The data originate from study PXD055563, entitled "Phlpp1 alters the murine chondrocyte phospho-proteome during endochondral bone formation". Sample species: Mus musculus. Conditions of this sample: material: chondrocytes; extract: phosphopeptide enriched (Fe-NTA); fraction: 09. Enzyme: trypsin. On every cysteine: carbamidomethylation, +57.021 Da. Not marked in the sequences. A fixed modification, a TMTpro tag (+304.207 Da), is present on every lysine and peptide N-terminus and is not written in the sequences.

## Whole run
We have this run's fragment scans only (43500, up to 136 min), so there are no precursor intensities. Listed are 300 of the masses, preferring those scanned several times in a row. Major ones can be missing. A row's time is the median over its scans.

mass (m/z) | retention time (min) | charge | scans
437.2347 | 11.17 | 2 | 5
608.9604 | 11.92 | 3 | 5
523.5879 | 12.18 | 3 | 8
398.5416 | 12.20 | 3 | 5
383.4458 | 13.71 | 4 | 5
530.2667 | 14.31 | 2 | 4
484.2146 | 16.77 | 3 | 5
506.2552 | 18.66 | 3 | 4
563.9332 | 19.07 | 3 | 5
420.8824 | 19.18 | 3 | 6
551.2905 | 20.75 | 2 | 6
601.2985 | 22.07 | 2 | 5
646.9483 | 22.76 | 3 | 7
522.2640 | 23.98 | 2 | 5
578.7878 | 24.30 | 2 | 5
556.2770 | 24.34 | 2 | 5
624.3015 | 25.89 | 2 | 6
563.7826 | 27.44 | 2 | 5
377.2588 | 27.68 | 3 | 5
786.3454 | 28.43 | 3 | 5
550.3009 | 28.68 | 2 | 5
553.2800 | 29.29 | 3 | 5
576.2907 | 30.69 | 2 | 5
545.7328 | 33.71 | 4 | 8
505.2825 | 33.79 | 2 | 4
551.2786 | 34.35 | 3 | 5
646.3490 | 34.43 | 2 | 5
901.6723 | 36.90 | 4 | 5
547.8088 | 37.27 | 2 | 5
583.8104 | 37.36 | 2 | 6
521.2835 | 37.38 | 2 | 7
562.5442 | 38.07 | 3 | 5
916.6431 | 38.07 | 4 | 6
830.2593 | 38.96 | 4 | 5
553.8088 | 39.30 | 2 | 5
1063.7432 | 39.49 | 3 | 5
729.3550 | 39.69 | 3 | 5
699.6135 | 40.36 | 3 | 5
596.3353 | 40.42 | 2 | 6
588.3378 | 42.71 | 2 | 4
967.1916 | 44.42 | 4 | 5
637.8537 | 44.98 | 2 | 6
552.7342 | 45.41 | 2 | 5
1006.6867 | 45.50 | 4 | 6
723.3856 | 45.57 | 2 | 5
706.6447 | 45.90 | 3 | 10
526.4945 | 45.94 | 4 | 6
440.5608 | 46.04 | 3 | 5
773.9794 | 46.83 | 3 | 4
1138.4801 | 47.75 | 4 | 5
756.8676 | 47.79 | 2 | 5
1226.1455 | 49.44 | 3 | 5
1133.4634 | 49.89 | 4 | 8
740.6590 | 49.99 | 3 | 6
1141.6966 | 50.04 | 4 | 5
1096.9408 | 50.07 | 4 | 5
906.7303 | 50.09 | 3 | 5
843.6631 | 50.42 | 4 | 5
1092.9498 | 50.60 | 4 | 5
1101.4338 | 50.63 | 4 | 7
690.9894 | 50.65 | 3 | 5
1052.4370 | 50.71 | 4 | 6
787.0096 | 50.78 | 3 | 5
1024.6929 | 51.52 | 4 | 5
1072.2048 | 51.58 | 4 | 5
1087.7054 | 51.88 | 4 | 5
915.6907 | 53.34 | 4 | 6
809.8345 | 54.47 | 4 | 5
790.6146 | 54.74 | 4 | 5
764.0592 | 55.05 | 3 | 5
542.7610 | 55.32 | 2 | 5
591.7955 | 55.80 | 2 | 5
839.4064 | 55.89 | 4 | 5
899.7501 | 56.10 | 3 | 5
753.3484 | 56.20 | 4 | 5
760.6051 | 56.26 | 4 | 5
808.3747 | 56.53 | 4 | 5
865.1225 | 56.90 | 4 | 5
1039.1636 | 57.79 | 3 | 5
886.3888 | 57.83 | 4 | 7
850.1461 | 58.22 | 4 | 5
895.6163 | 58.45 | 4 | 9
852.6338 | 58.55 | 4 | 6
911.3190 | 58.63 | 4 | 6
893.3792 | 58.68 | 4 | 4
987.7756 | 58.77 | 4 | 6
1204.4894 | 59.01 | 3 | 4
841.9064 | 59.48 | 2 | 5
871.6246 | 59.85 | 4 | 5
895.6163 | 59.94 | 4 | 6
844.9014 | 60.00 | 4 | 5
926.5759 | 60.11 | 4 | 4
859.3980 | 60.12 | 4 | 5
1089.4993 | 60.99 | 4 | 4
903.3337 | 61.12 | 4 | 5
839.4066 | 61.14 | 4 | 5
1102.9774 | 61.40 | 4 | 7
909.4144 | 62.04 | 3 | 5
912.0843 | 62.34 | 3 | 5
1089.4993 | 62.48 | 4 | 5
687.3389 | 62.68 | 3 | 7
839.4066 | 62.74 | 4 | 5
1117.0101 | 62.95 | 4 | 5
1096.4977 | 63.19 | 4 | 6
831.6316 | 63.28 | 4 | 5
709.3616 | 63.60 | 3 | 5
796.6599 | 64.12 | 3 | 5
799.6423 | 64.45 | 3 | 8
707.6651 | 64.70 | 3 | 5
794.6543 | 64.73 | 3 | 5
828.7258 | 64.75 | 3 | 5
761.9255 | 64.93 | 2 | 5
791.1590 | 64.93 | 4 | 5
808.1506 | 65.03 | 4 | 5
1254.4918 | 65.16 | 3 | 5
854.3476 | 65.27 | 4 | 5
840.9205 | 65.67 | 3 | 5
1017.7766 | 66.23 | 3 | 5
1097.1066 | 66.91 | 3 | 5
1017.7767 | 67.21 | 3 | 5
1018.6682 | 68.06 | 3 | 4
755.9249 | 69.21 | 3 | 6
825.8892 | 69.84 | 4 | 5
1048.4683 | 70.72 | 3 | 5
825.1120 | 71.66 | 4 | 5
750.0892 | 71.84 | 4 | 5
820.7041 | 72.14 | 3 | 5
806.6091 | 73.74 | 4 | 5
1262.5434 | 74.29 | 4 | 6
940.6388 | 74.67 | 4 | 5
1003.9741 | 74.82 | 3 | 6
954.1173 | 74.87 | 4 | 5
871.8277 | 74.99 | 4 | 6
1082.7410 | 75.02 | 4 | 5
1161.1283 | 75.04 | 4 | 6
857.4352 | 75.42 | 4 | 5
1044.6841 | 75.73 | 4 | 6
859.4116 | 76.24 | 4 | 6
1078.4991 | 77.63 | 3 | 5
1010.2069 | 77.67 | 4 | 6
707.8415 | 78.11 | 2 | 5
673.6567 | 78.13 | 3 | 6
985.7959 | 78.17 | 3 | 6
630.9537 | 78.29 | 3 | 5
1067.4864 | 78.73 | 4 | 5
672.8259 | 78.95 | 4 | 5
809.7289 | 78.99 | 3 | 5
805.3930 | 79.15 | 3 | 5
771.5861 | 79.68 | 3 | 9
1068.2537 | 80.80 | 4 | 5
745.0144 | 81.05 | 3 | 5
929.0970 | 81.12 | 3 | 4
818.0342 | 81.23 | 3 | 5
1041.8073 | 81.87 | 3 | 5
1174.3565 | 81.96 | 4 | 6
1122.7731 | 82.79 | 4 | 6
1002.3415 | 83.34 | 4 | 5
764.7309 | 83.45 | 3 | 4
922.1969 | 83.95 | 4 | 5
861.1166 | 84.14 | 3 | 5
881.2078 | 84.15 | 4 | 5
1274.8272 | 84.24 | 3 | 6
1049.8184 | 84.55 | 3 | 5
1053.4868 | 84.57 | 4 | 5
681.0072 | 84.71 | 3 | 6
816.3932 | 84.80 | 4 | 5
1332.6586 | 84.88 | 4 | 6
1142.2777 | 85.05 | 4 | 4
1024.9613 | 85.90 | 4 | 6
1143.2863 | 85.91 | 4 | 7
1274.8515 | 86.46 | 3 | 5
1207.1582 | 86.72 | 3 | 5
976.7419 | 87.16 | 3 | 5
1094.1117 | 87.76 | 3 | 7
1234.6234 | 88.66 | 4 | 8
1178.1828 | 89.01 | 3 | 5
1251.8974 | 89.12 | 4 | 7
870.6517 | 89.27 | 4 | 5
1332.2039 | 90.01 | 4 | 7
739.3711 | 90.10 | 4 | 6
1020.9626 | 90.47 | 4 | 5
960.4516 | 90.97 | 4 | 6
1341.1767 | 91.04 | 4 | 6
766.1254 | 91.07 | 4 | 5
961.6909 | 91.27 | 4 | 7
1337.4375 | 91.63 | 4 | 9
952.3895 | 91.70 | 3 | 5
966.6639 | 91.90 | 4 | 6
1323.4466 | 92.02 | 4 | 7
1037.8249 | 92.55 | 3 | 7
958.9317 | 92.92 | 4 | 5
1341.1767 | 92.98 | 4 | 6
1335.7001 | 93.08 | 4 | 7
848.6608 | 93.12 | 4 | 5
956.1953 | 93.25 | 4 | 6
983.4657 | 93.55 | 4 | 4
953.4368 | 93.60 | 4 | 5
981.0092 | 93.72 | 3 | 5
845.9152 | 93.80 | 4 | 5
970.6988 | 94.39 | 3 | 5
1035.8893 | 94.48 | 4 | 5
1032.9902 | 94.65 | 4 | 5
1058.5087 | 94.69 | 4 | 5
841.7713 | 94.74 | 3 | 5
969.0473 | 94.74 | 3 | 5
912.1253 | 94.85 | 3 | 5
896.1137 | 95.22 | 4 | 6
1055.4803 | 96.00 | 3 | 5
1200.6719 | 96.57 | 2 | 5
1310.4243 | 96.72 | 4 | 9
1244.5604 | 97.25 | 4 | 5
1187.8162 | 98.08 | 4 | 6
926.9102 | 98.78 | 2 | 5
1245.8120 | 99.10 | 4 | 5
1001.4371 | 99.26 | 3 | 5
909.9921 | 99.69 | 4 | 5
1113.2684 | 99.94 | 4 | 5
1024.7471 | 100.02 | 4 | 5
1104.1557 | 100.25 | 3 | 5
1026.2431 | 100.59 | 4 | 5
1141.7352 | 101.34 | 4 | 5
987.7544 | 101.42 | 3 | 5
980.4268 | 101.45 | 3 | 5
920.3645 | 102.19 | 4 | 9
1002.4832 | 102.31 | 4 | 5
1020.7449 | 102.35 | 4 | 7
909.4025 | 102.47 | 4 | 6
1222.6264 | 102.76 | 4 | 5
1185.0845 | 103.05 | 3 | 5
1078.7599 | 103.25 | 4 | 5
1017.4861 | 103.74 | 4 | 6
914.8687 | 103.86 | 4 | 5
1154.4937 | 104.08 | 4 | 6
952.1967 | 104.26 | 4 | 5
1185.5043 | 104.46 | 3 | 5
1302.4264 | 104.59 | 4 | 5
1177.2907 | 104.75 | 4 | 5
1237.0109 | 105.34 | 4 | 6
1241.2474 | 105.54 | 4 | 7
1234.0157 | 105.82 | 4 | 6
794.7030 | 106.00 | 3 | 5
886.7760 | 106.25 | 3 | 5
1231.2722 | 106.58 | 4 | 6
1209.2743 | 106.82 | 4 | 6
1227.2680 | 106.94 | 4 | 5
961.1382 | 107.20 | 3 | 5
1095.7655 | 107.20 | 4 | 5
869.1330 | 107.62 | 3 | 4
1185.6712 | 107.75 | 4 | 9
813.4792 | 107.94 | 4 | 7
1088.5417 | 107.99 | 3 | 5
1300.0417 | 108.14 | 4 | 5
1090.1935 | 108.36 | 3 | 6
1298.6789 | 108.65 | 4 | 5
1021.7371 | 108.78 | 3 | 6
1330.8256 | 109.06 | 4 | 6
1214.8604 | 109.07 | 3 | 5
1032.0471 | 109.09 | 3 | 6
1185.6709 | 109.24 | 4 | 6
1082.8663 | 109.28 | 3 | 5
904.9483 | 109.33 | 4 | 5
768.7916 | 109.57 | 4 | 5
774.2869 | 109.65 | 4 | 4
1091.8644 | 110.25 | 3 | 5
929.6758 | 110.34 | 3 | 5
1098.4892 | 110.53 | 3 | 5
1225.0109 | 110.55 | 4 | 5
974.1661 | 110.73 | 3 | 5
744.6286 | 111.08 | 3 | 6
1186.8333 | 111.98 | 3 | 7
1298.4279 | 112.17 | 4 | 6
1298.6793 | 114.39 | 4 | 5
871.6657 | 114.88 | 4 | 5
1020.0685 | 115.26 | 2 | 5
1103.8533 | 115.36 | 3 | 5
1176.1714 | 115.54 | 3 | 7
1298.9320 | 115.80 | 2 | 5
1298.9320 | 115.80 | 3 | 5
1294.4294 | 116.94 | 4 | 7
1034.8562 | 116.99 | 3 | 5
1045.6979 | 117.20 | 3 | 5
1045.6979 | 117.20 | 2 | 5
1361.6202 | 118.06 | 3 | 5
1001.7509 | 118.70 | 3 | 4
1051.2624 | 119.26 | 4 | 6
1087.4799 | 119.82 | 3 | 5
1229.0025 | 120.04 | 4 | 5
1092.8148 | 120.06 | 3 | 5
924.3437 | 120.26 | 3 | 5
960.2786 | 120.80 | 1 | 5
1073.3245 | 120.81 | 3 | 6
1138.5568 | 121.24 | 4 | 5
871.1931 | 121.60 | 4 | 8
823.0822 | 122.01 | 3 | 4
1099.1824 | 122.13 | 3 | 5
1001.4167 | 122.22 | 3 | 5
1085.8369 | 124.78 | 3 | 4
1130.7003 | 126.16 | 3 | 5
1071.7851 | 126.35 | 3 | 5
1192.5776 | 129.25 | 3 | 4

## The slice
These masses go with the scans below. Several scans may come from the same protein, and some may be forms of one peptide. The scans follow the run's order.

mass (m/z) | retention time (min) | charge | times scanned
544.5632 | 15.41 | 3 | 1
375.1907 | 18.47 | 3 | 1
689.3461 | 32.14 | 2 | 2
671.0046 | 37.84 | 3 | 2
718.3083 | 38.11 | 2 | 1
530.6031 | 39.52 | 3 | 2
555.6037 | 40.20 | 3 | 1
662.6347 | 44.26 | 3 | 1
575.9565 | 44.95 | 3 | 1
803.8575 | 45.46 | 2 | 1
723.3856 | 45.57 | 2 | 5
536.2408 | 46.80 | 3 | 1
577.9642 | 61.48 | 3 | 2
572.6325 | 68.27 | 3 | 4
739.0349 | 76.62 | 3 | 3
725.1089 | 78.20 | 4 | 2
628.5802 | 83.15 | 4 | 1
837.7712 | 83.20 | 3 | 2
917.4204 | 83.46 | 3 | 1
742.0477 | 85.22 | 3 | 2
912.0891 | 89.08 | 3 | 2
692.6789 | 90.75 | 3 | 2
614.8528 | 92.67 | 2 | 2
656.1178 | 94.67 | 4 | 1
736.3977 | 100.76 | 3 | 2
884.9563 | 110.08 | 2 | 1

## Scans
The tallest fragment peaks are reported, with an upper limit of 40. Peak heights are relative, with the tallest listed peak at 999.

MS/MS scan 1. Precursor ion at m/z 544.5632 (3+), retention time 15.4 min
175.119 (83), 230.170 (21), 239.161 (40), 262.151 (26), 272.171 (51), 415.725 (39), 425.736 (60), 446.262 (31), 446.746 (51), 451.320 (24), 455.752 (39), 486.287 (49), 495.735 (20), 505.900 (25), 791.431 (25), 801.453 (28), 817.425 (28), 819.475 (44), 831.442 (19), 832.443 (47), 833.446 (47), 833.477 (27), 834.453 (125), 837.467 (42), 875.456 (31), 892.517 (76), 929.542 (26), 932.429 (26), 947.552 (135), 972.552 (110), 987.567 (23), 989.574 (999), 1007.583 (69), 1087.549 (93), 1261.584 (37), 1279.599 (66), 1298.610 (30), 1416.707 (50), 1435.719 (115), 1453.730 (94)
Putative IDs: {"DRSGSS(+79.97)QS(+79.97)TSR": "speculative, 10%", "DRSGS(+79.97)SQS(+79.97)TSR": "speculative, 10%", "DRSGS(+79.97)S(+79.97)QSTSR": "speculative, 5%", "DRSGSSQS(+79.97)T(+79.97)SR": "speculative, 5%"}
The doubt is over which residue is modified.
Assigned peaks for the first candidate: 175.119 -> y1, 262.151 -> y2

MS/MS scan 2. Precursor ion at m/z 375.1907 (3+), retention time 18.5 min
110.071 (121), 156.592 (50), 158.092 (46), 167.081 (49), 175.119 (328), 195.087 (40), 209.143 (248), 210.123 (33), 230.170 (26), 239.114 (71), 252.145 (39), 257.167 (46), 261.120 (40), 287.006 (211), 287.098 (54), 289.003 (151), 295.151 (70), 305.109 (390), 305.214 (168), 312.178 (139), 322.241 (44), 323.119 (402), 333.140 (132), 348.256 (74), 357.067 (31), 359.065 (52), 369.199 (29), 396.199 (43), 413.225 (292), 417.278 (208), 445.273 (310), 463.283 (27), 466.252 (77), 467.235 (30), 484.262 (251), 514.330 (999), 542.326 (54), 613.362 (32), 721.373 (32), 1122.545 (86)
Putative IDs: {"AS(+79.97)PATHR": "firm, 99%"}
Assigned peaks: 110.071 -> imm H, 156.592 -> y2^2, 158.092 -> y1-NH3, 175.119 -> y1, 295.151 -> y2-NH3, 305.214 -> tag ion, 312.178 -> y2, 348.256 -> a1, 396.199 -> y3-NH3, 413.225 -> y3, 445.273 -> b2-H3PO4, 466.252 -> y4-H2O, 467.235 -> y4-NH3, 484.262 -> y4, 542.326 -> b3-H3PO4, 613.362 -> b4-H3PO4

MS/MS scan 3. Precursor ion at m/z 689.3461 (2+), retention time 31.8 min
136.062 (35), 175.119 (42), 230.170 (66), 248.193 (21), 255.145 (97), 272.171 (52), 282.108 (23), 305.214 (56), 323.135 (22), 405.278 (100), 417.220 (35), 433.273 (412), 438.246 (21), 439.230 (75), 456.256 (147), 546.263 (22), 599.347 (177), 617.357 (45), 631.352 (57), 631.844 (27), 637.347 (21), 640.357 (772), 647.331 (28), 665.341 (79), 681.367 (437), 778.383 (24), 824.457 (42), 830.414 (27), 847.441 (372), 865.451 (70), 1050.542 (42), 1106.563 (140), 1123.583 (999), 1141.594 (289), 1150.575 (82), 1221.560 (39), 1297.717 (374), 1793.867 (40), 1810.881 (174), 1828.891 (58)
Putative IDs: {"QPS(+79.97)PQPSPR": "firm, 99%"}
Assigned peaks: 175.119 -> y1, 255.145 -> y2-NH3, 272.171 -> y2, 305.214 -> tag ion, 405.278 -> a1, 433.273 -> b1, 438.246 -> y4-H2O, 439.230 -> y4-NH3, 456.256 -> y4, 599.347 -> b3-H3PO4, 640.357 -> precursor-H3PO4^2, 681.367 -> y6, 824.457 -> b5-H3PO4, 847.441 -> y8-H3PO4

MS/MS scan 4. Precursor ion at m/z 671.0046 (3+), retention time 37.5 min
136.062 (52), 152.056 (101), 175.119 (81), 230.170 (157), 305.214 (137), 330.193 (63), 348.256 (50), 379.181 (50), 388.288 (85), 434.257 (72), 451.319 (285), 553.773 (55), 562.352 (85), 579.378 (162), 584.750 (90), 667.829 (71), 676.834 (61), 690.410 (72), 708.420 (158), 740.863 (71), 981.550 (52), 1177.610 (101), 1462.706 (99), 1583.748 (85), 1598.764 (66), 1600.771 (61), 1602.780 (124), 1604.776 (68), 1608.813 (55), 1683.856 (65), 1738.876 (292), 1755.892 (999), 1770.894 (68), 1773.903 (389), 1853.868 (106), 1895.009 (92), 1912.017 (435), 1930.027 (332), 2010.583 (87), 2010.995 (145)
Putative IDs: {"ERS(+79.97)GSESSVEQK": "firm, 98%"}
Assigned peaks: 305.214 -> tag ion, 330.193 -> b3-H3PO4^2, 379.181 -> b3^2, 434.257 -> b1, 451.319 -> y1, 553.773 -> b8-H3PO4^2, 562.352 -> y2-NH3, 579.378 -> y2, 667.829 -> b10-H3PO4^2, 690.410 -> y3-H2O, 708.420 -> y3, 981.550 -> y6, 1462.706 -> b11-H3PO4, 2010.995 -> precursor

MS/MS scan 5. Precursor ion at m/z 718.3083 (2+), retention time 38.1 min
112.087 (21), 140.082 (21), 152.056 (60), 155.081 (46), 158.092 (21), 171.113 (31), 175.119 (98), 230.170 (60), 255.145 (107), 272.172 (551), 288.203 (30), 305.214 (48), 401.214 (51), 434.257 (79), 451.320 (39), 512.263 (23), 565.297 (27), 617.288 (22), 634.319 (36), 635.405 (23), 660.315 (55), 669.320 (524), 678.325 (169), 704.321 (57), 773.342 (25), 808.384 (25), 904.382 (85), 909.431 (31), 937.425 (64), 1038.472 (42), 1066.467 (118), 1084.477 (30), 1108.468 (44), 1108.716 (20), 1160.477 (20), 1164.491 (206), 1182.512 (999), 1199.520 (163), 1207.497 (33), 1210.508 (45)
Putative IDs: {"EMS(+79.97)SSEEPR": "firm, 98%"}
Assigned peaks: 112.087 -> imm R-NH3, 158.092 -> y1-NH3, 175.119 -> y1, 255.145 -> y2-NH3, 272.172 -> y2, 305.214 -> tag ion, 401.214 -> y3, 434.257 -> b1, 565.297 -> b2, 617.288 -> y5, 634.319 -> b3-H3PO4, 669.320 -> precursor-H3PO4^2, 704.321 -> y6, 773.342 -> y7-H3PO4, 808.384 -> b5-H3PO4, 904.382 -> y8-H3PO4, 937.425 -> b6-H3PO4, 1066.467 -> b7-H3PO4

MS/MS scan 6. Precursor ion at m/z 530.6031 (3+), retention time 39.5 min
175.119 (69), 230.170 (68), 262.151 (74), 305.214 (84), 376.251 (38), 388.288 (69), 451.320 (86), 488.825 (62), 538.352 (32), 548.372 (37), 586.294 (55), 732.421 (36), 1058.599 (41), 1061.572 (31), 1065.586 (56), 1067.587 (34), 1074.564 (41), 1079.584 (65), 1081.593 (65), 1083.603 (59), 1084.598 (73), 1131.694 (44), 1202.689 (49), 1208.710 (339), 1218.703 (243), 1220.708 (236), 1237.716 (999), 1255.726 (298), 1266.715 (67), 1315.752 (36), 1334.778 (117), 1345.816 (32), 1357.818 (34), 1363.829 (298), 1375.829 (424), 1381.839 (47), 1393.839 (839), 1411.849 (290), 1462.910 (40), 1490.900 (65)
Putative IDs: not identified

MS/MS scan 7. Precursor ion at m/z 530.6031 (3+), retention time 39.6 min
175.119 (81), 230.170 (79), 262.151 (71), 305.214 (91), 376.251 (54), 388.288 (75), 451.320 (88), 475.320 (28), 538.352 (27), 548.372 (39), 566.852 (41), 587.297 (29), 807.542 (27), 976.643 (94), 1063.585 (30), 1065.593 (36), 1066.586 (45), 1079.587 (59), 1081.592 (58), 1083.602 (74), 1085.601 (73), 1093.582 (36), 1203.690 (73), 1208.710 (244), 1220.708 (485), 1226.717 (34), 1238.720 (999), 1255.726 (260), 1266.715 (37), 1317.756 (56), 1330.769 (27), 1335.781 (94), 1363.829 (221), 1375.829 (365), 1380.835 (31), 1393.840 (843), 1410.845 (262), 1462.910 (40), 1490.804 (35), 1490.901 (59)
Putative IDs: {"AVS(+79.97)KSS(+79.97)SR": "speculative, 20%", "AVS(+79.97)KS(+79.97)SSR": "speculative, 10%", "AVSKS(+79.97)S(+79.97)SR": "speculative, 10%"}
The doubt is over which residue is modified.
Assigned peaks for the first candidate: 175.119 -> y1, 262.151 -> y2, 305.214 -> tag ion, 376.251 -> b1, 475.320 -> b2, 976.643 -> b4-H3PO4

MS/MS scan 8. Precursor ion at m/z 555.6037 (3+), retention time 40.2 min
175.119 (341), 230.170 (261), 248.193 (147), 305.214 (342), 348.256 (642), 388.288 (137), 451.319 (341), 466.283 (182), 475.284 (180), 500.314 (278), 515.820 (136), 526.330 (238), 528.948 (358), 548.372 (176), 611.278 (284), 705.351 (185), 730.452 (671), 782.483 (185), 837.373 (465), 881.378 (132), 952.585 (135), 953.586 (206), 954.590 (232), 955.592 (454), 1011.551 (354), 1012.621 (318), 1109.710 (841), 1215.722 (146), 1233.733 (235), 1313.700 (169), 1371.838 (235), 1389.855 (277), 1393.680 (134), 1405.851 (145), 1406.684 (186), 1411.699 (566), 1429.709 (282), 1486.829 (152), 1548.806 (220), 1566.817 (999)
Putative IDs: {"RTVS(+79.97)PEGYSER": "good, 90%"}
Assigned peaks: 175.119 -> y1, 305.214 -> tag ion, 611.278 -> y5, 730.452 -> b4-H3PO4, 837.373 -> y7

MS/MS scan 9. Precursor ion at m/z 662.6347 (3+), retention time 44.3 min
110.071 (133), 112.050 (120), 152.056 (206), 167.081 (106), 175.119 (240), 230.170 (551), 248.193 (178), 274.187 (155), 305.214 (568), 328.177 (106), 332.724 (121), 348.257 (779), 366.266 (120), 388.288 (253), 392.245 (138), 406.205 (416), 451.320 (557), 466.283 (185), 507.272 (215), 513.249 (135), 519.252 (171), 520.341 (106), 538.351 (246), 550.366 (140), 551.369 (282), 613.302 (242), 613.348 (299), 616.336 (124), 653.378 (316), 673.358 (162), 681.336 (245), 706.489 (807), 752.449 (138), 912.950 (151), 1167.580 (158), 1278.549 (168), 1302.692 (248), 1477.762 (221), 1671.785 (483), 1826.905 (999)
Putative IDs: {"SHSGS(+79.97)S(+79.97)PEVDSK at M+1": "good, 90%", "SHS(+79.97)GSS(+79.97)PEVDSK at M+1": "speculative, 10%"}
The doubt is over which residue is modified.
Assigned peaks for the first candidate: 110.071 -> imm H, 305.214 -> tag ion, 328.177 -> b4-H2O^2, 392.245 -> b1, 451.320 -> y1, 520.341 -> y2-H2O, 538.351 -> y2, 616.336 -> b3, 653.378 -> y3, 673.358 -> b4, 752.449 -> y4

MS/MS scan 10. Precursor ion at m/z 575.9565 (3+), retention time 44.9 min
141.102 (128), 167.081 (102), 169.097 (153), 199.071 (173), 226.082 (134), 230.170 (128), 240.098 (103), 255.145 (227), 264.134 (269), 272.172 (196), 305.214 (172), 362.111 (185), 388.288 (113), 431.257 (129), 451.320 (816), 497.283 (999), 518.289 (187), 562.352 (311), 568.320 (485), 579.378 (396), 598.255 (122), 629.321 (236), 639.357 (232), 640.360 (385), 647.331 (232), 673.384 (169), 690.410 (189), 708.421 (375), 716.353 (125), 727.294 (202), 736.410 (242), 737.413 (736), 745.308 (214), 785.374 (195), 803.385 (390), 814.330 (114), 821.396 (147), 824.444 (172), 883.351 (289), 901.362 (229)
Against scan 4, this peptide measures about 285.14 Da lighter. Shared peaks include scan 4's y1, y2 and y3.
Putative IDs: {"S(+79.97)GSESSVEQK": "good, 95%"}
Assigned peaks: 305.214 -> tag ion, 431.257 -> b2-H3PO4, 451.320 -> y1, 518.289 -> b3-H3PO4, 562.352 -> y2-NH3, 579.378 -> y2, 598.255 -> b3-H2O, 647.331 -> b4-H3PO4, 690.410 -> y3-H2O, 708.421 -> y3, 727.294 -> b4-H2O, 745.308 -> b4, 814.330 -> b5-H2O, 821.396 -> b6-H3PO4, 901.362 -> b6-H2O

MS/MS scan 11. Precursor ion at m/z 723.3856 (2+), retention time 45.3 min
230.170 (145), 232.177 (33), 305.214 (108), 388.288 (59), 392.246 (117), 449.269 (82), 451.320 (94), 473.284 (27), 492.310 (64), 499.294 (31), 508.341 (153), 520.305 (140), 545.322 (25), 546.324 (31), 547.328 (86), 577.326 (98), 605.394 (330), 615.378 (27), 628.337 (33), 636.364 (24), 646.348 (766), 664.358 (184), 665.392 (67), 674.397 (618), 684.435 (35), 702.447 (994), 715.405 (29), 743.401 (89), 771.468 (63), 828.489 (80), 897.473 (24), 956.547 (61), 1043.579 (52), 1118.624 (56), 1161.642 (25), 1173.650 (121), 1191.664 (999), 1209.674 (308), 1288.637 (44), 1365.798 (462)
Putative IDs: {"SGAGS(+79.97)PPGK": "firm, 99%"}
Assigned peaks: 305.214 -> tag ion, 392.246 -> b1, 449.269 -> b2, 451.320 -> y1, 492.310 -> a3, 508.341 -> y2, 520.305 -> b3, 577.326 -> b4, 605.394 -> y3, 646.348 -> b5-H3PO4, 674.397 -> precursor-H3PO4^2, 684.435 -> y4-H2O, 702.447 -> y4, 743.401 -> b6-H3PO4, 771.468 -> y5-H3PO4, 828.489 -> y6-H3PO4, 897.473 -> b8-H3PO4, 956.547 -> y8-H3PO4

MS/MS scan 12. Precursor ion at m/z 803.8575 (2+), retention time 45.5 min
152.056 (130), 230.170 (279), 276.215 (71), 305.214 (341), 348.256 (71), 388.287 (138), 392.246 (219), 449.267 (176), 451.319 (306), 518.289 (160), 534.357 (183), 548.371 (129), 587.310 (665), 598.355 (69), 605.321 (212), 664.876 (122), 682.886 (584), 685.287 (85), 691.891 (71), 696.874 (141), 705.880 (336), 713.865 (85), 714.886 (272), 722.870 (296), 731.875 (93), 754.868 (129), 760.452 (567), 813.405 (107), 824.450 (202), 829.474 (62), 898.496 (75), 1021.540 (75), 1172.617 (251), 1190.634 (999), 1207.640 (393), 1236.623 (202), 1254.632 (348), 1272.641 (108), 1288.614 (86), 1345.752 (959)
Putative IDs: {"SGS(+79.97)S(+79.97)PEM(+15.99)K": "good, 90%"}
Assigned peaks: 305.214 -> tag ion, 392.246 -> b1, 449.267 -> b2, 451.319 -> y1, 518.289 -> b3-H3PO4, 534.357 -> y2-CH4SO, 598.355 -> y2, 685.287 -> b4-H3PO4, 754.868 -> precursor-H3PO4^2, 760.452 -> y4-CH4SO, 824.450 -> y4

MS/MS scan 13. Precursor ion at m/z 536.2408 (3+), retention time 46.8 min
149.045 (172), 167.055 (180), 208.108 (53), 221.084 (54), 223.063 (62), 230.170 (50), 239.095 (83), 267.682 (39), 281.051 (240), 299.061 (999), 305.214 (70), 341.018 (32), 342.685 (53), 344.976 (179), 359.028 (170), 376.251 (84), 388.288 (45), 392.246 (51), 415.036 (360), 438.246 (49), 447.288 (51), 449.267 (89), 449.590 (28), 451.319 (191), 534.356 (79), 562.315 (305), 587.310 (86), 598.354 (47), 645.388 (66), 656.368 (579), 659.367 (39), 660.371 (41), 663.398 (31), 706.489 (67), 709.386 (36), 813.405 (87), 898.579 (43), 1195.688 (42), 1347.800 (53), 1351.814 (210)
Same neutral mass as scan 12, in a different charge state. Shared peaks include that scan's b1, b2, y1 and y2.
Putative IDs: {"SGS(+79.97)S(+79.97)PEM(+15.99)K": "good, 90%"}
Assigned peaks: 305.214 -> tag ion, 392.246 -> b1, 449.267 -> b2, 451.319 -> y1, 534.356 -> y2-CH4SO, 598.354 -> y2, 663.398 -> y3-CH4SO, 709.386 -> y3-H2O

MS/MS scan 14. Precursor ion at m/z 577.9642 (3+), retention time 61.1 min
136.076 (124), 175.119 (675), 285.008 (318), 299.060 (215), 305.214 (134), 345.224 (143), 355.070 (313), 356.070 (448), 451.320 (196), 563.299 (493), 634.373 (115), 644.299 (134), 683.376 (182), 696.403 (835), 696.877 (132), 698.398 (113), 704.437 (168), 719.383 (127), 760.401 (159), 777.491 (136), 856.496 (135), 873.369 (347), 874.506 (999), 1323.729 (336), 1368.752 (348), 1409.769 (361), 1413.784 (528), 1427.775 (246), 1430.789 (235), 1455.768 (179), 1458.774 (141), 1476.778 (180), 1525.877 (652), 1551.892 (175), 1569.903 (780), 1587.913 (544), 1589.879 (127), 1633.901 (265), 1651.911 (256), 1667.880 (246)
Putative IDs: {"VSGRTS(+79.97)PLM(+15.99)LDR": "fair, 80%", "VSGRT(+79.97)SPLM(+15.99)LDR": "speculative, 10%"}
The doubt is over which residue is modified.
Assigned peaks for the first candidate: 175.119 -> y1, 305.214 -> tag ion, 696.403 -> y6-CH4SO, 704.437 -> b4, 760.401 -> y6, 874.506 -> b6-H3PO4

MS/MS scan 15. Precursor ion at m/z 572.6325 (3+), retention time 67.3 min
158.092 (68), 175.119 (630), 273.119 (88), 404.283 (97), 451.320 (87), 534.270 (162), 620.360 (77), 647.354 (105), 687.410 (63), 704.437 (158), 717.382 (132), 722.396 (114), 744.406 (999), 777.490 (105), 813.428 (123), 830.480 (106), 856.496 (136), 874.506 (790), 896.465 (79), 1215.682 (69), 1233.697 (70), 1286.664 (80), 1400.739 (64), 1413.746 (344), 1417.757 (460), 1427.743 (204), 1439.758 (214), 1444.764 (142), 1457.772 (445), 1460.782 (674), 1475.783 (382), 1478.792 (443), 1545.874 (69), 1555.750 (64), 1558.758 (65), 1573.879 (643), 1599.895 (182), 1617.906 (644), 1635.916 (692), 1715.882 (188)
Putative IDs: {"VSGRTS(+79.97)PLMLDR": "good, 95%"}
Assigned peaks: 158.092 -> y1-NH3, 175.119 -> y1, 273.119 -> y2-NH3, 404.283 -> b1, 534.270 -> y4, 647.354 -> y5, 687.410 -> b4-NH3, 704.437 -> b4, 722.396 -> b11-H3PO4^2, 744.406 -> y6, 813.428 -> y7-H3PO4, 874.506 -> b6-H3PO4, 1215.682 -> b9-H3PO4, 1715.882 -> precursor

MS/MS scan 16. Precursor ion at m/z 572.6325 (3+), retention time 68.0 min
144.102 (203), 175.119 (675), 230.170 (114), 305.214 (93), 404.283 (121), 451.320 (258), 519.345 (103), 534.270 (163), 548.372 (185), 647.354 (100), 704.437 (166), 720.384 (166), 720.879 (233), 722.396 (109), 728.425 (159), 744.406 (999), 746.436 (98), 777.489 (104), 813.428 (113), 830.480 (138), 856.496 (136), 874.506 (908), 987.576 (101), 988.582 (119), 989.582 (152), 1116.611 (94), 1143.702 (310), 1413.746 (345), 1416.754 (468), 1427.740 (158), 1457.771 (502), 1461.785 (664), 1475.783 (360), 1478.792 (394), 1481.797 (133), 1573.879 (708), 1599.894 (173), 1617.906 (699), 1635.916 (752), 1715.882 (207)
The same precursor as scan 15. The peaks in common include scan 15's b1, b4, y1, y4, y5 and y6.
Putative IDs: {"VSGRTS(+79.97)PLMLDR": "good, 95%"}
Assigned peaks: 175.119 -> y1, 305.214 -> tag ion, 404.283 -> b1, 534.270 -> y4, 647.354 -> y5, 704.437 -> b4, 722.396 -> b11-H3PO4^2, 744.406 -> y6, 813.428 -> y7-H3PO4, 874.506 -> b6-H3PO4, 1715.882 -> precursor

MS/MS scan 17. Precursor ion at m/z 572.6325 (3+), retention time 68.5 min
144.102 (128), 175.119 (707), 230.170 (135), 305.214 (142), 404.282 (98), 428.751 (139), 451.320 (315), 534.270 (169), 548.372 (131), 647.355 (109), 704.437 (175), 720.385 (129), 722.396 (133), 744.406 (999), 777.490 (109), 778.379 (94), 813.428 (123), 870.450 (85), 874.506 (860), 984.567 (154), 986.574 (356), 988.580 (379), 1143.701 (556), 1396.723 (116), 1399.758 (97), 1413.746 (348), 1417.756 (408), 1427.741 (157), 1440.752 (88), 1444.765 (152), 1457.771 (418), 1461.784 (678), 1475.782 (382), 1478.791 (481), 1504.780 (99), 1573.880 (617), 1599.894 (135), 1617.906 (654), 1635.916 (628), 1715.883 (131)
The same precursor as scan 15. Recurring here: scan 15's b1, b4, y1, y4, y5 and y6.
Putative IDs: {"VSGRTS(+79.97)PLMLDR": "good, 95%"}
Assigned peaks: 175.119 -> y1, 305.214 -> tag ion, 404.282 -> b1, 534.270 -> y4, 647.355 -> y5, 704.437 -> b4, 722.396 -> b11-H3PO4^2, 744.406 -> y6, 813.428 -> y7-H3PO4, 874.506 -> b6-H3PO4, 1715.883 -> precursor

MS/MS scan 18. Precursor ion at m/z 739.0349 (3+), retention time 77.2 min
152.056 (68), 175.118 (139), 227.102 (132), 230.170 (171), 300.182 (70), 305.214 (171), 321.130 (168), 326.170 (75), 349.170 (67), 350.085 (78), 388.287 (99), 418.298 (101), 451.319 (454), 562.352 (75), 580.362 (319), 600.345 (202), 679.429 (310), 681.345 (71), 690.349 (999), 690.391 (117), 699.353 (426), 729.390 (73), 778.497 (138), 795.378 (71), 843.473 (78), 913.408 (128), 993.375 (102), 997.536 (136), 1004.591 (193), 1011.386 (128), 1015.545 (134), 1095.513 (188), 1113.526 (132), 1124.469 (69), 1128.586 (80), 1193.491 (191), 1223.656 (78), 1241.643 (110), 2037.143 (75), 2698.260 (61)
Putative IDs: {"RS(+79.97)S(+79.97)SELSPEVVEK": "firm, 98%"}
Assigned peaks: 305.214 -> tag ion, 326.170 -> int PEV, 349.170 -> b3-H3PO4^2, 451.319 -> y1, 562.352 -> y2-H2O, 580.362 -> y2, 679.429 -> y3, 778.497 -> y4, 913.408 -> b5-H3PO4, 993.375 -> b5-H2O, 1004.591 -> y6, 1011.386 -> b5, 1113.526 -> b7-H3PO4, 1124.469 -> b6, 1193.491 -> b7-H2O

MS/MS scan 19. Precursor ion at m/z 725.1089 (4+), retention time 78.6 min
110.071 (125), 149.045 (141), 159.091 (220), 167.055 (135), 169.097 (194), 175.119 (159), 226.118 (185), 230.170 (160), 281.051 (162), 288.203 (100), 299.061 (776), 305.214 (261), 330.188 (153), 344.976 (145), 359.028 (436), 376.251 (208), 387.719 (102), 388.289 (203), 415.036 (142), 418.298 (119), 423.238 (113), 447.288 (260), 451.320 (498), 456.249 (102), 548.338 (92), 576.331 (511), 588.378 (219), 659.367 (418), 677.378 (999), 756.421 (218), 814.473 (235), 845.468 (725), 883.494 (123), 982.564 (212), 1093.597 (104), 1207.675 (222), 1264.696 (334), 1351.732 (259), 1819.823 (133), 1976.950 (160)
Putative IDs: {"AAETPAVASCWSGPQVS(+79.97)PEHK": "firm, 99%"}
Assigned peaks: 110.071 -> imm H, 159.091 -> imm W, 169.097 -> int PA, 226.118 -> int PQ, 305.214 -> tag ion, 376.251 -> b1, 447.288 -> b2, 451.320 -> y1, 548.338 -> a3, 576.331 -> b3, 588.378 -> y2, 659.367 -> b4-H2O, 677.378 -> b4, 756.421 -> b5-H2O, 814.473 -> y4, 845.468 -> b6, 883.494 -> y5-H3PO4, 982.564 -> y6-H3PO4, 1207.675 -> y8-H3PO4, 1264.696 -> y9-H3PO4, 1351.732 -> y10-H3PO4

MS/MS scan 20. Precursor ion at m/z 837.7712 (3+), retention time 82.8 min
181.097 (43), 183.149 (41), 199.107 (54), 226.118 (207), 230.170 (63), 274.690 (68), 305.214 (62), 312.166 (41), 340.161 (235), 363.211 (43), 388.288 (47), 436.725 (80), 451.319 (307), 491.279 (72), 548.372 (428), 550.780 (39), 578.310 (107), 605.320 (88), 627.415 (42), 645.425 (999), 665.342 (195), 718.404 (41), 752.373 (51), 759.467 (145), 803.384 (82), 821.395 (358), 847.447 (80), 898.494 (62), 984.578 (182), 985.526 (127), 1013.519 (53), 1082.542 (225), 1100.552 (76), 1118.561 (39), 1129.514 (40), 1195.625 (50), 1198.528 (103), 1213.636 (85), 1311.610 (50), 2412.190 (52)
Putative IDs: {"GESSSS(+79.97)PISLPTPQNPPK": "firm, 98%"}
Assigned peaks: 181.097 -> int PT-H2O, 199.107 -> int PT, 226.118 -> int PQ, 274.690 -> y2^2, 305.214 -> tag ion, 340.161 -> int PQN, 451.319 -> y1, 491.279 -> b2, 548.372 -> y2, 578.310 -> b3, 627.415 -> y3-H2O, 645.425 -> y3, 665.342 -> b4, 752.373 -> b5, 759.467 -> y4, 821.395 -> b6-H3PO4, 984.578 -> y6, 1118.561 -> b9-H3PO4, 1129.514 -> b8, 1198.528 -> b9-H2O, 1311.610 -> b10-H2O

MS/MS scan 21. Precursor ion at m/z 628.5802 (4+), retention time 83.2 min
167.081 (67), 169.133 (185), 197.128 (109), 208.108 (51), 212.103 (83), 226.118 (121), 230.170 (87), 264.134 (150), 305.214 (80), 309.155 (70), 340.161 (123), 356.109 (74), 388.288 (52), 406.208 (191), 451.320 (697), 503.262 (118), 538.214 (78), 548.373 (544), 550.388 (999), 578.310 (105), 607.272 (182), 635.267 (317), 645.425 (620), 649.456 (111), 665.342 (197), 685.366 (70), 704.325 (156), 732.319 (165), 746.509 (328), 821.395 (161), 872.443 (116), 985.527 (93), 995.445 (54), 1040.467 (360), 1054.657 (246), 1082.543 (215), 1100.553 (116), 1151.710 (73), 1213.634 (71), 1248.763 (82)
Same neutral mass as scan 20, in a different charge state and at about the same time. The peaks in common include that scan's b3, b4, y1, y2 and y3.
Putative IDs: {"GESSSS(+79.97)PISLPTPQNPPK": "tentative, 55%", "GESSS(+79.97)SPISLPTPQNPPK": "speculative, 25%"}
The doubt is over which residue is modified.
Assigned peaks for the first candidate: 305.214 -> tag ion, 309.155 -> int NPP, 340.161 -> int PQN, 451.320 -> y1, 548.373 -> y2, 578.310 -> b3, 645.425 -> y3, 665.342 -> b4, 821.395 -> b6-H3PO4

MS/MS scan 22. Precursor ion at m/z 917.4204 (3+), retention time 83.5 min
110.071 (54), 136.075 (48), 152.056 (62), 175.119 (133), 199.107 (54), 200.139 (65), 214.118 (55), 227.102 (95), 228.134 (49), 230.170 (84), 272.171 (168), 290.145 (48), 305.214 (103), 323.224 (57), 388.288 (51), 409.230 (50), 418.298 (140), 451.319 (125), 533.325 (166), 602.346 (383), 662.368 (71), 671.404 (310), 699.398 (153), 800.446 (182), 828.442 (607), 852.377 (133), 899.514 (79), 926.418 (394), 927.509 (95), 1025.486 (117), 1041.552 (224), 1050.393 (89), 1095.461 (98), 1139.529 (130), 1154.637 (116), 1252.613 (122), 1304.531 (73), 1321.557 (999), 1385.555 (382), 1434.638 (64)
Putative IDs: {"LDS(+79.97)PEVNIIPEQDECM(+15.99)AHPR": "firm, 99%"}
Assigned peaks: 110.071 -> imm H, 175.119 -> y1, 199.107 -> int PE-CO, 200.139 -> int NI-CO, 214.118 -> int VN, 227.102 -> int PE, 228.134 -> int NI, 272.171 -> y2, 305.214 -> tag ion, 409.230 -> y3, 418.298 -> b1, 533.325 -> b2, 602.346 -> b3-H3PO4, 699.398 -> b4-H3PO4, 828.442 -> b5-H3PO4, 852.377 -> y7-CH4SO, 926.418 -> b5, 927.509 -> b6-H3PO4, 1025.486 -> b6, 1041.552 -> b7-H3PO4, 1095.461 -> y9-CH4SO, 1139.529 -> b7, 1154.637 -> b8-H3PO4, 1252.613 -> b8, 1321.557 -> y11-CH4SO, 1385.555 -> y11, 1434.638 -> y12-CH4SO

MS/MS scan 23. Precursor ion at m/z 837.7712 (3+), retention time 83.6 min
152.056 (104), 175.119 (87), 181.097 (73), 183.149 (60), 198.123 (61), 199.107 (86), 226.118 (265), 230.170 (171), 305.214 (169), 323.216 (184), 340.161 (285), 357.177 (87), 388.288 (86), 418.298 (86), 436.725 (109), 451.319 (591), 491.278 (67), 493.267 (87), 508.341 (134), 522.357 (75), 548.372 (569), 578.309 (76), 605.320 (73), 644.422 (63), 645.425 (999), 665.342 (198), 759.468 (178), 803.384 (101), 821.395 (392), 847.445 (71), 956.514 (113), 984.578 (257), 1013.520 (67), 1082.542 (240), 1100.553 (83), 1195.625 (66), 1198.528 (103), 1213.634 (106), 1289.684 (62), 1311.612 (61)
The same precursor as scan 20. Shared peaks include that scan's b2, b3, b4, y1, y2, y3, y4 and y6.
Putative IDs: {"GESSSS(+79.97)PISLPTPQNPPK": "fair, 70%", "GESSS(+79.97)SPISLPTPQNPPK": "speculative, 30%"}
The doubt is over which residue is modified.
Assigned peaks for the first candidate: 181.097 -> int PT-H2O, 198.123 -> int PQ-CO, 199.107 -> int PT, 226.118 -> int PQ, 305.214 -> tag ion, 323.216 -> y3^2, 340.161 -> int PQN, 451.319 -> y1, 491.278 -> b2, 548.372 -> y2, 578.309 -> b3, 645.425 -> y3, 665.342 -> b4, 759.468 -> y4, 821.395 -> b6-H3PO4, 984.578 -> y6, 1198.528 -> b9-H2O, 1311.612 -> b10-H2O

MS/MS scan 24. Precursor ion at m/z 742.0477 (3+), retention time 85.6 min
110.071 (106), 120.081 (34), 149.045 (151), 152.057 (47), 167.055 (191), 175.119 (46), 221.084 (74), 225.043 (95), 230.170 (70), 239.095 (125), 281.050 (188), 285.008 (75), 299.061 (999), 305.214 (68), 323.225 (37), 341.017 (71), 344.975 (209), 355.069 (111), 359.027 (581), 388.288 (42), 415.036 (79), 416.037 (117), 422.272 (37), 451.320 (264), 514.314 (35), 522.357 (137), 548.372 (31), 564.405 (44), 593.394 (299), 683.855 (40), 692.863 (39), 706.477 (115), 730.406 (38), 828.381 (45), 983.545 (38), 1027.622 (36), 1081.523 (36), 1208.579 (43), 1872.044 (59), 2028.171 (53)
Putative IDs: {"SSS(+79.97)SLLAS(+79.97)PSHIAAK": "speculative, 15%", "SS(+79.97)SS(+79.97)LLASPSHIAAK": "speculative, 15%", "SS(+79.97)SSLLAS(+79.97)PSHIAAK": "speculative, 10%", "SSS(+79.97)S(+79.97)LLASPSHIAAK": "speculative, 10%"}
The doubt is over which residue is modified.
Assigned peaks for the first candidate: 110.071 -> imm H, 305.214 -> tag ion, 422.272 -> y5^2, 451.320 -> y1, 514.314 -> y7^2, 522.357 -> y2, 593.394 -> y3, 706.477 -> y4, 828.381 -> b5-H2O, 1027.622 -> y7

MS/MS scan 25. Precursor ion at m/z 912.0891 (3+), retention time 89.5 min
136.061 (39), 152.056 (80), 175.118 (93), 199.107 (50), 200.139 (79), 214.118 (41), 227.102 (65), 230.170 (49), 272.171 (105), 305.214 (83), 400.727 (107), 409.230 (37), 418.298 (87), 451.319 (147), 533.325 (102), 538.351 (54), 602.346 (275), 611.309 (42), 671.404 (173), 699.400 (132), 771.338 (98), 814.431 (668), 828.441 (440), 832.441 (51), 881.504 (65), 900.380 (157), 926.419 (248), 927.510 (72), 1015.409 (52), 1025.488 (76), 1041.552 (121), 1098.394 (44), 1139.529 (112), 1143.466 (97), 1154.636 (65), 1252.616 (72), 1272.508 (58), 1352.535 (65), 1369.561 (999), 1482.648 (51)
Compared with scan 22, this peptide measures about 15.99 Da lighter. Shared peaks include that scan's b2, b5, b6, b7, b8, y1, y2 and y3. Shifted by that mass: that scan's y11 to 1369.561.
Putative IDs: {"LDS(+79.97)PEVNIIPEQDECMAHPR": "firm, 99%"}
Assigned peaks: 175.118 -> y1, 199.107 -> int PE-CO, 214.118 -> int VN, 227.102 -> int PE, 272.171 -> y2, 305.214 -> tag ion, 409.230 -> y3, 418.298 -> b1, 533.325 -> b2, 602.346 -> b3-H3PO4, 611.309 -> y5, 699.400 -> b4-H3PO4, 771.338 -> y6, 828.441 -> b5-H3PO4, 900.380 -> y7, 926.419 -> b5, 927.510 -> b6-H3PO4, 1015.409 -> y8, 1025.488 -> b6, 1041.552 -> b7-H3PO4, 1139.529 -> b7, 1143.466 -> y9, 1154.636 -> b8-H3PO4, 1252.616 -> b8, 1272.508 -> y10, 1352.535 -> y11-NH3, 1369.561 -> y11, 1482.648 -> y12

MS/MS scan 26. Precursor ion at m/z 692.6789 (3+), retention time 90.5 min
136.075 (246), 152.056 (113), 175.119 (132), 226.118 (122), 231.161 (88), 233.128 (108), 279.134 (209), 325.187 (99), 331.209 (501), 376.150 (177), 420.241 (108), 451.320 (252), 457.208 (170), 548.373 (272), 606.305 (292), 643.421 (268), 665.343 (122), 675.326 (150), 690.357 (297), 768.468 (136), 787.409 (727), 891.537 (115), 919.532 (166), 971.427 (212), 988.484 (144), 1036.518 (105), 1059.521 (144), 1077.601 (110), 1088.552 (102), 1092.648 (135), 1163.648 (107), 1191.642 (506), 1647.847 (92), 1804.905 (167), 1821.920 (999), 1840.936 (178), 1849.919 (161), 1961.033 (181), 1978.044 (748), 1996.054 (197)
Putative IDs: {"RLS(+79.97)FEASNPPFDVGR": "firm, 99%"}
Assigned peaks: 175.119 -> y1, 231.161 -> b1^2, 331.209 -> y3, 457.208 -> int PPFD, 643.421 -> b3-H3PO4, 690.357 -> y6, 787.409 -> y7, 919.532 -> b5-H3PO4, 988.484 -> y9, 1059.521 -> y10, 1077.601 -> b7-H3PO4, 1088.552 -> b6, 1191.642 -> b8-H3PO4, 1647.847 -> b12-H3PO4

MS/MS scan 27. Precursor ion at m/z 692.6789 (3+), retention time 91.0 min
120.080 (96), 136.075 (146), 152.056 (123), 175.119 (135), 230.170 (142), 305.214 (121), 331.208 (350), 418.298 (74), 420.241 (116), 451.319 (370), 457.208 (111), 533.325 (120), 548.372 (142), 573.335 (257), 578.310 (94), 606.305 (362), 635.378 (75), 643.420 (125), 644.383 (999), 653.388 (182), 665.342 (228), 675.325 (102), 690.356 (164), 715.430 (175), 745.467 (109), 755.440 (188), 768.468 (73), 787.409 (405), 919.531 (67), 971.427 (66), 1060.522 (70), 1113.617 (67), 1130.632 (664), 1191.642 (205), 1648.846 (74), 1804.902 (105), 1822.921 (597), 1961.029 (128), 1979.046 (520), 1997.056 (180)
Same precursor as scan 26 and at about the same time. A modification may sit on another residue here, which would move the fragments between the two sites. Recurring here: that scan's y1, y3, y6 and y7.
Putative IDs: {"RLSFEAS(+79.97)NPPFDVGR": "tentative, 60%", "RLS(+79.97)FEASNPPFDVGR": "speculative, 30%"}
The doubt is over which residue is modified.
Assigned peaks for the first candidate: 120.080 -> imm F, 175.119 -> y1, 305.214 -> tag ion, 331.208 -> y3, 643.420 -> b3-H2O, 690.356 -> y6, 787.409 -> y7, 919.531 -> b5-H2O, 1191.642 -> b8-H3PO4

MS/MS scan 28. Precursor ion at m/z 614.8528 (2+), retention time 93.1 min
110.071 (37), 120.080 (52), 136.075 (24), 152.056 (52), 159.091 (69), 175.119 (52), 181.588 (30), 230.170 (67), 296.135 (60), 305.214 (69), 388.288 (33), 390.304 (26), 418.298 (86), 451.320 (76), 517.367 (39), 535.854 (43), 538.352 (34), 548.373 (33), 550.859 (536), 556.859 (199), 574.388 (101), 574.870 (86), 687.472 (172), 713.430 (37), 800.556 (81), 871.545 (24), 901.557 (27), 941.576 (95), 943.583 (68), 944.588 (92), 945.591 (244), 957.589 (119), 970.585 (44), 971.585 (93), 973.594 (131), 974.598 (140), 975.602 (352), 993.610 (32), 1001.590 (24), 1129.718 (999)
Putative IDs: {"LVGIISS(+79.97)R": "tentative, 50%", "LVGIIS(+79.97)SR": "speculative, 35%"}
The doubt is over which residue is modified.
Assigned peaks for the first candidate: 175.119 -> y1, 305.214 -> tag ion, 390.304 -> a1, 418.298 -> b1, 517.367 -> b2, 574.388 -> b3, 687.472 -> b4, 713.430 -> y7-H3PO4, 800.556 -> b5

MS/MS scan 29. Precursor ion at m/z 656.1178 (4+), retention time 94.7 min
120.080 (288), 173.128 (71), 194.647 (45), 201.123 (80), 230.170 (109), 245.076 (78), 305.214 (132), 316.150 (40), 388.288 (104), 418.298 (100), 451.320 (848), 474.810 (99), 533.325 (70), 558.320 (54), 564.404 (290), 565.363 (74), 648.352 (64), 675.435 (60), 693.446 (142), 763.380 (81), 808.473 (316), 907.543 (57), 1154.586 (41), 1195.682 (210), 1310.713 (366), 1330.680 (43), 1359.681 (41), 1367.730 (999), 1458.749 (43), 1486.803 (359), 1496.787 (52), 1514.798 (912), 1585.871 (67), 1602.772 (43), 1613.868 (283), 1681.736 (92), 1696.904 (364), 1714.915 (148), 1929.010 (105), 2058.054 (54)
Putative IDs: {"IDDDKDGFVTVDELK": "firm, 99%"}
Assigned peaks: 120.080 -> imm F, 173.128 -> int VT-CO, 201.123 -> int VT, 245.076 -> int DE, 305.214 -> tag ion, 316.150 -> int TVD, 418.298 -> b1, 451.320 -> y1, 533.325 -> b2, 564.404 -> y2, 648.352 -> b3, 675.435 -> y3-H2O, 693.446 -> y3, 763.380 -> b4, 808.473 -> y4, 907.543 -> y5, 1195.682 -> b5, 1310.713 -> b6, 1367.730 -> b7, 1486.803 -> a8, 1496.787 -> b8-H2O, 1514.798 -> b8, 1585.871 -> a9, 1613.868 -> b9, 1696.904 -> b10-H2O, 1714.915 -> b10, 1929.010 -> b12, 2058.054 -> b13

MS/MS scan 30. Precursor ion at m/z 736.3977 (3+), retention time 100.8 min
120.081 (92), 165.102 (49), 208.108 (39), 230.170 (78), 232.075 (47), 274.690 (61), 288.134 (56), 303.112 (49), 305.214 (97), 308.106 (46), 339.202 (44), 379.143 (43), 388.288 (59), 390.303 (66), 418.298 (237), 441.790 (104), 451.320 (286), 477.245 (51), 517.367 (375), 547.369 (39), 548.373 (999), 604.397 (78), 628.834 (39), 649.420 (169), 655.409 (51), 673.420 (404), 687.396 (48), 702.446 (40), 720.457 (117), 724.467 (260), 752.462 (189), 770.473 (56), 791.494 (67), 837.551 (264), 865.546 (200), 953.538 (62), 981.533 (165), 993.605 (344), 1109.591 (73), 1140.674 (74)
Putative IDs: {"IVSS(+79.97)PLQFCAATPK": "firm, 99%"}
Assigned peaks: 120.081 -> imm F, 232.075 -> int CA, 274.690 -> y2^2, 303.112 -> int CAA, 305.214 -> tag ion, 308.106 -> int FC, 339.202 -> int PLQ, 379.143 -> int FCA, 390.303 -> a1, 418.298 -> b1, 451.320 -> y1, 517.367 -> b2, 548.373 -> y2, 604.397 -> b3, 649.420 -> y3, 673.420 -> b4-H3PO4, 702.446 -> y4-H2O, 720.457 -> y4, 770.473 -> b5-H3PO4, 791.494 -> y5, 953.538 -> a6, 981.533 -> b6, 1109.591 -> b7

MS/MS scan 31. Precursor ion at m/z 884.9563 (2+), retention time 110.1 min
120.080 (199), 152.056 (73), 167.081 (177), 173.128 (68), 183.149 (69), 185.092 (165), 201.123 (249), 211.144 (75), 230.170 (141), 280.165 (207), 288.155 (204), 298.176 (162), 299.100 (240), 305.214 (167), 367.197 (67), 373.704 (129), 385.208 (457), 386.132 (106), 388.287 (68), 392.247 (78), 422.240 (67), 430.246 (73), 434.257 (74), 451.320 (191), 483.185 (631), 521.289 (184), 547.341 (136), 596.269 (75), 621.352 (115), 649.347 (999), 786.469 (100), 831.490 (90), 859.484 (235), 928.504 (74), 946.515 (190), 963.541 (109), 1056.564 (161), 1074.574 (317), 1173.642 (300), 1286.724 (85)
Putative IDs: {"SEQPLSQVLPSLS(+79.97)": "fair, 80%", "SEQPLSQVLPS(+79.97)LS": "speculative, 20%"}
The doubt is over which residue is modified.
Assigned peaks for the first candidate: 167.081 -> int PS-H2O, 183.149 -> int PL-CO, 185.092 -> int PS, 201.123 -> y2-H3PO4, 211.144 -> int PL, 280.165 -> int PLS-H2O, 288.155 -> y3-H3PO4, 298.176 -> int PLS, 299.100 -> y2, 305.214 -> tag ion, 385.208 -> y4-H3PO4, 386.132 -> y3, 392.247 -> b1, 483.185 -> y4, 521.289 -> b2, 596.269 -> y5, 621.352 -> a3, 649.347 -> b3, 831.490 -> a5, 859.484 -> b5, 928.504 -> b6-H2O, 946.515 -> b6, 1056.564 -> b7-H2O, 1074.574 -> b7, 1173.642 -> b8, 1286.724 -> b9

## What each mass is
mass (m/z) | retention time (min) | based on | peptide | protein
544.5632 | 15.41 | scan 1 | DRSGSS(+79.97)QS(+79.97)TSR (only a guess) | Srrm2, if the peptide is right
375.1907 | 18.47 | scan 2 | AS(+79.97)PATHR | Srrm2
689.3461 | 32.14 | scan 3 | QPS(+79.97)PQPSPR | Srrm2
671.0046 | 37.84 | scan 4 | ERS(+79.97)GSESSVEQK | Srrm2
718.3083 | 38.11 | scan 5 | EMS(+79.97)SSEEPR | Nktr
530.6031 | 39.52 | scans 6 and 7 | AVS(+79.97)KSS(+79.97)SR (only a guess) | Nktr, if the peptide is right
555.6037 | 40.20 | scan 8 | RTVS(+79.97)PEGYSER | Nktr
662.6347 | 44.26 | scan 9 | SHSGS(+79.97)S(+79.97)PEVDSK at M+1 (site uncertain) | Srrm2
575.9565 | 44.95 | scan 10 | S(+79.97)GSESSVEQK | Srrm2
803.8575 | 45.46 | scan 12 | SGS(+79.97)S(+79.97)PEM(+15.99)K | Srrm2
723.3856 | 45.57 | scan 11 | SGAGS(+79.97)PPGK | Srrm2
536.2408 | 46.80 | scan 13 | SGS(+79.97)S(+79.97)PEM(+15.99)K | Srrm2
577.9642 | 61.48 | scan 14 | VSGRTS(+79.97)PLM(+15.99)LDR (site uncertain) | Srrm2
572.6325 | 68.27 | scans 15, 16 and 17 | VSGRTS(+79.97)PLMLDR | Srrm2
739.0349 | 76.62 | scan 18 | RS(+79.97)S(+79.97)SELSPEVVEK | Srrm2
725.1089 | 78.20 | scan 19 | AAETPAVASCWSGPQVS(+79.97)PEHK | Srrm2
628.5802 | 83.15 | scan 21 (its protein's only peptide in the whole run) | GESSSS(+79.97)PISLPTPQNPPK (uncertain) | Pde4dip, if the peptide is right (rests on one peptide)
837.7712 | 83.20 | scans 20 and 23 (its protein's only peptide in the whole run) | GESSSS(+79.97)PISLPTPQNPPK | Pde4dip (rests on one peptide)
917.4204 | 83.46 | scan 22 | LDS(+79.97)PEVNIIPEQDECM(+15.99)AHPR | Nktr
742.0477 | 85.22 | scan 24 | SSS(+79.97)SLLAS(+79.97)PSHIAAK (only a guess) | Esyt2, if the peptide is right
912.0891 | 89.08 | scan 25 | LDS(+79.97)PEVNIIPEQDECMAHPR | Nktr
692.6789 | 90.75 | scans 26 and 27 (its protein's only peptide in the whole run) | RLS(+79.97)FEASNPPFDVGR | Tmem131 (rests on one peptide)
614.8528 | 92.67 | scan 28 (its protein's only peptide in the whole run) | LVGIISS(+79.97)R (site uncertain) | Impdh2 (rests on one peptide)
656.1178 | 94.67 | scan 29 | IDDDKDGFVTVDELK | Calu
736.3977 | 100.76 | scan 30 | IVSS(+79.97)PLQFCAATPK | Ice1
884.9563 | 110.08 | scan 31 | SEQPLSQVLPSLS(+79.97) (site uncertain) | Srrm2

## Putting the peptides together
- Scans 2, 3, 4, 9, 10, 11, 12, 13, 14, 15, 16, 17, 18, 19 and 31: 11 peptides of Serine/arginine repetitive matrix protein 2 (Srrm2, Q8BTI8). These scans cover residues 1175-1183, 1204-1216, 1253-1273, 1337-1349, 1471-1482, 1533-1544, 1554-1561, 1824-1830, 2346-2357 and 2654-2662 of its 2703 residues. Scan 1 may belong here too.
- Scans 5, 8, 22 and 25: 3 peptides of NK-tumor recognition protein (Nktr, P30415). These scans cover residues 241-249, 252-262 and 1146-1165 of its 1453 residues. Scan 7 may belong here too.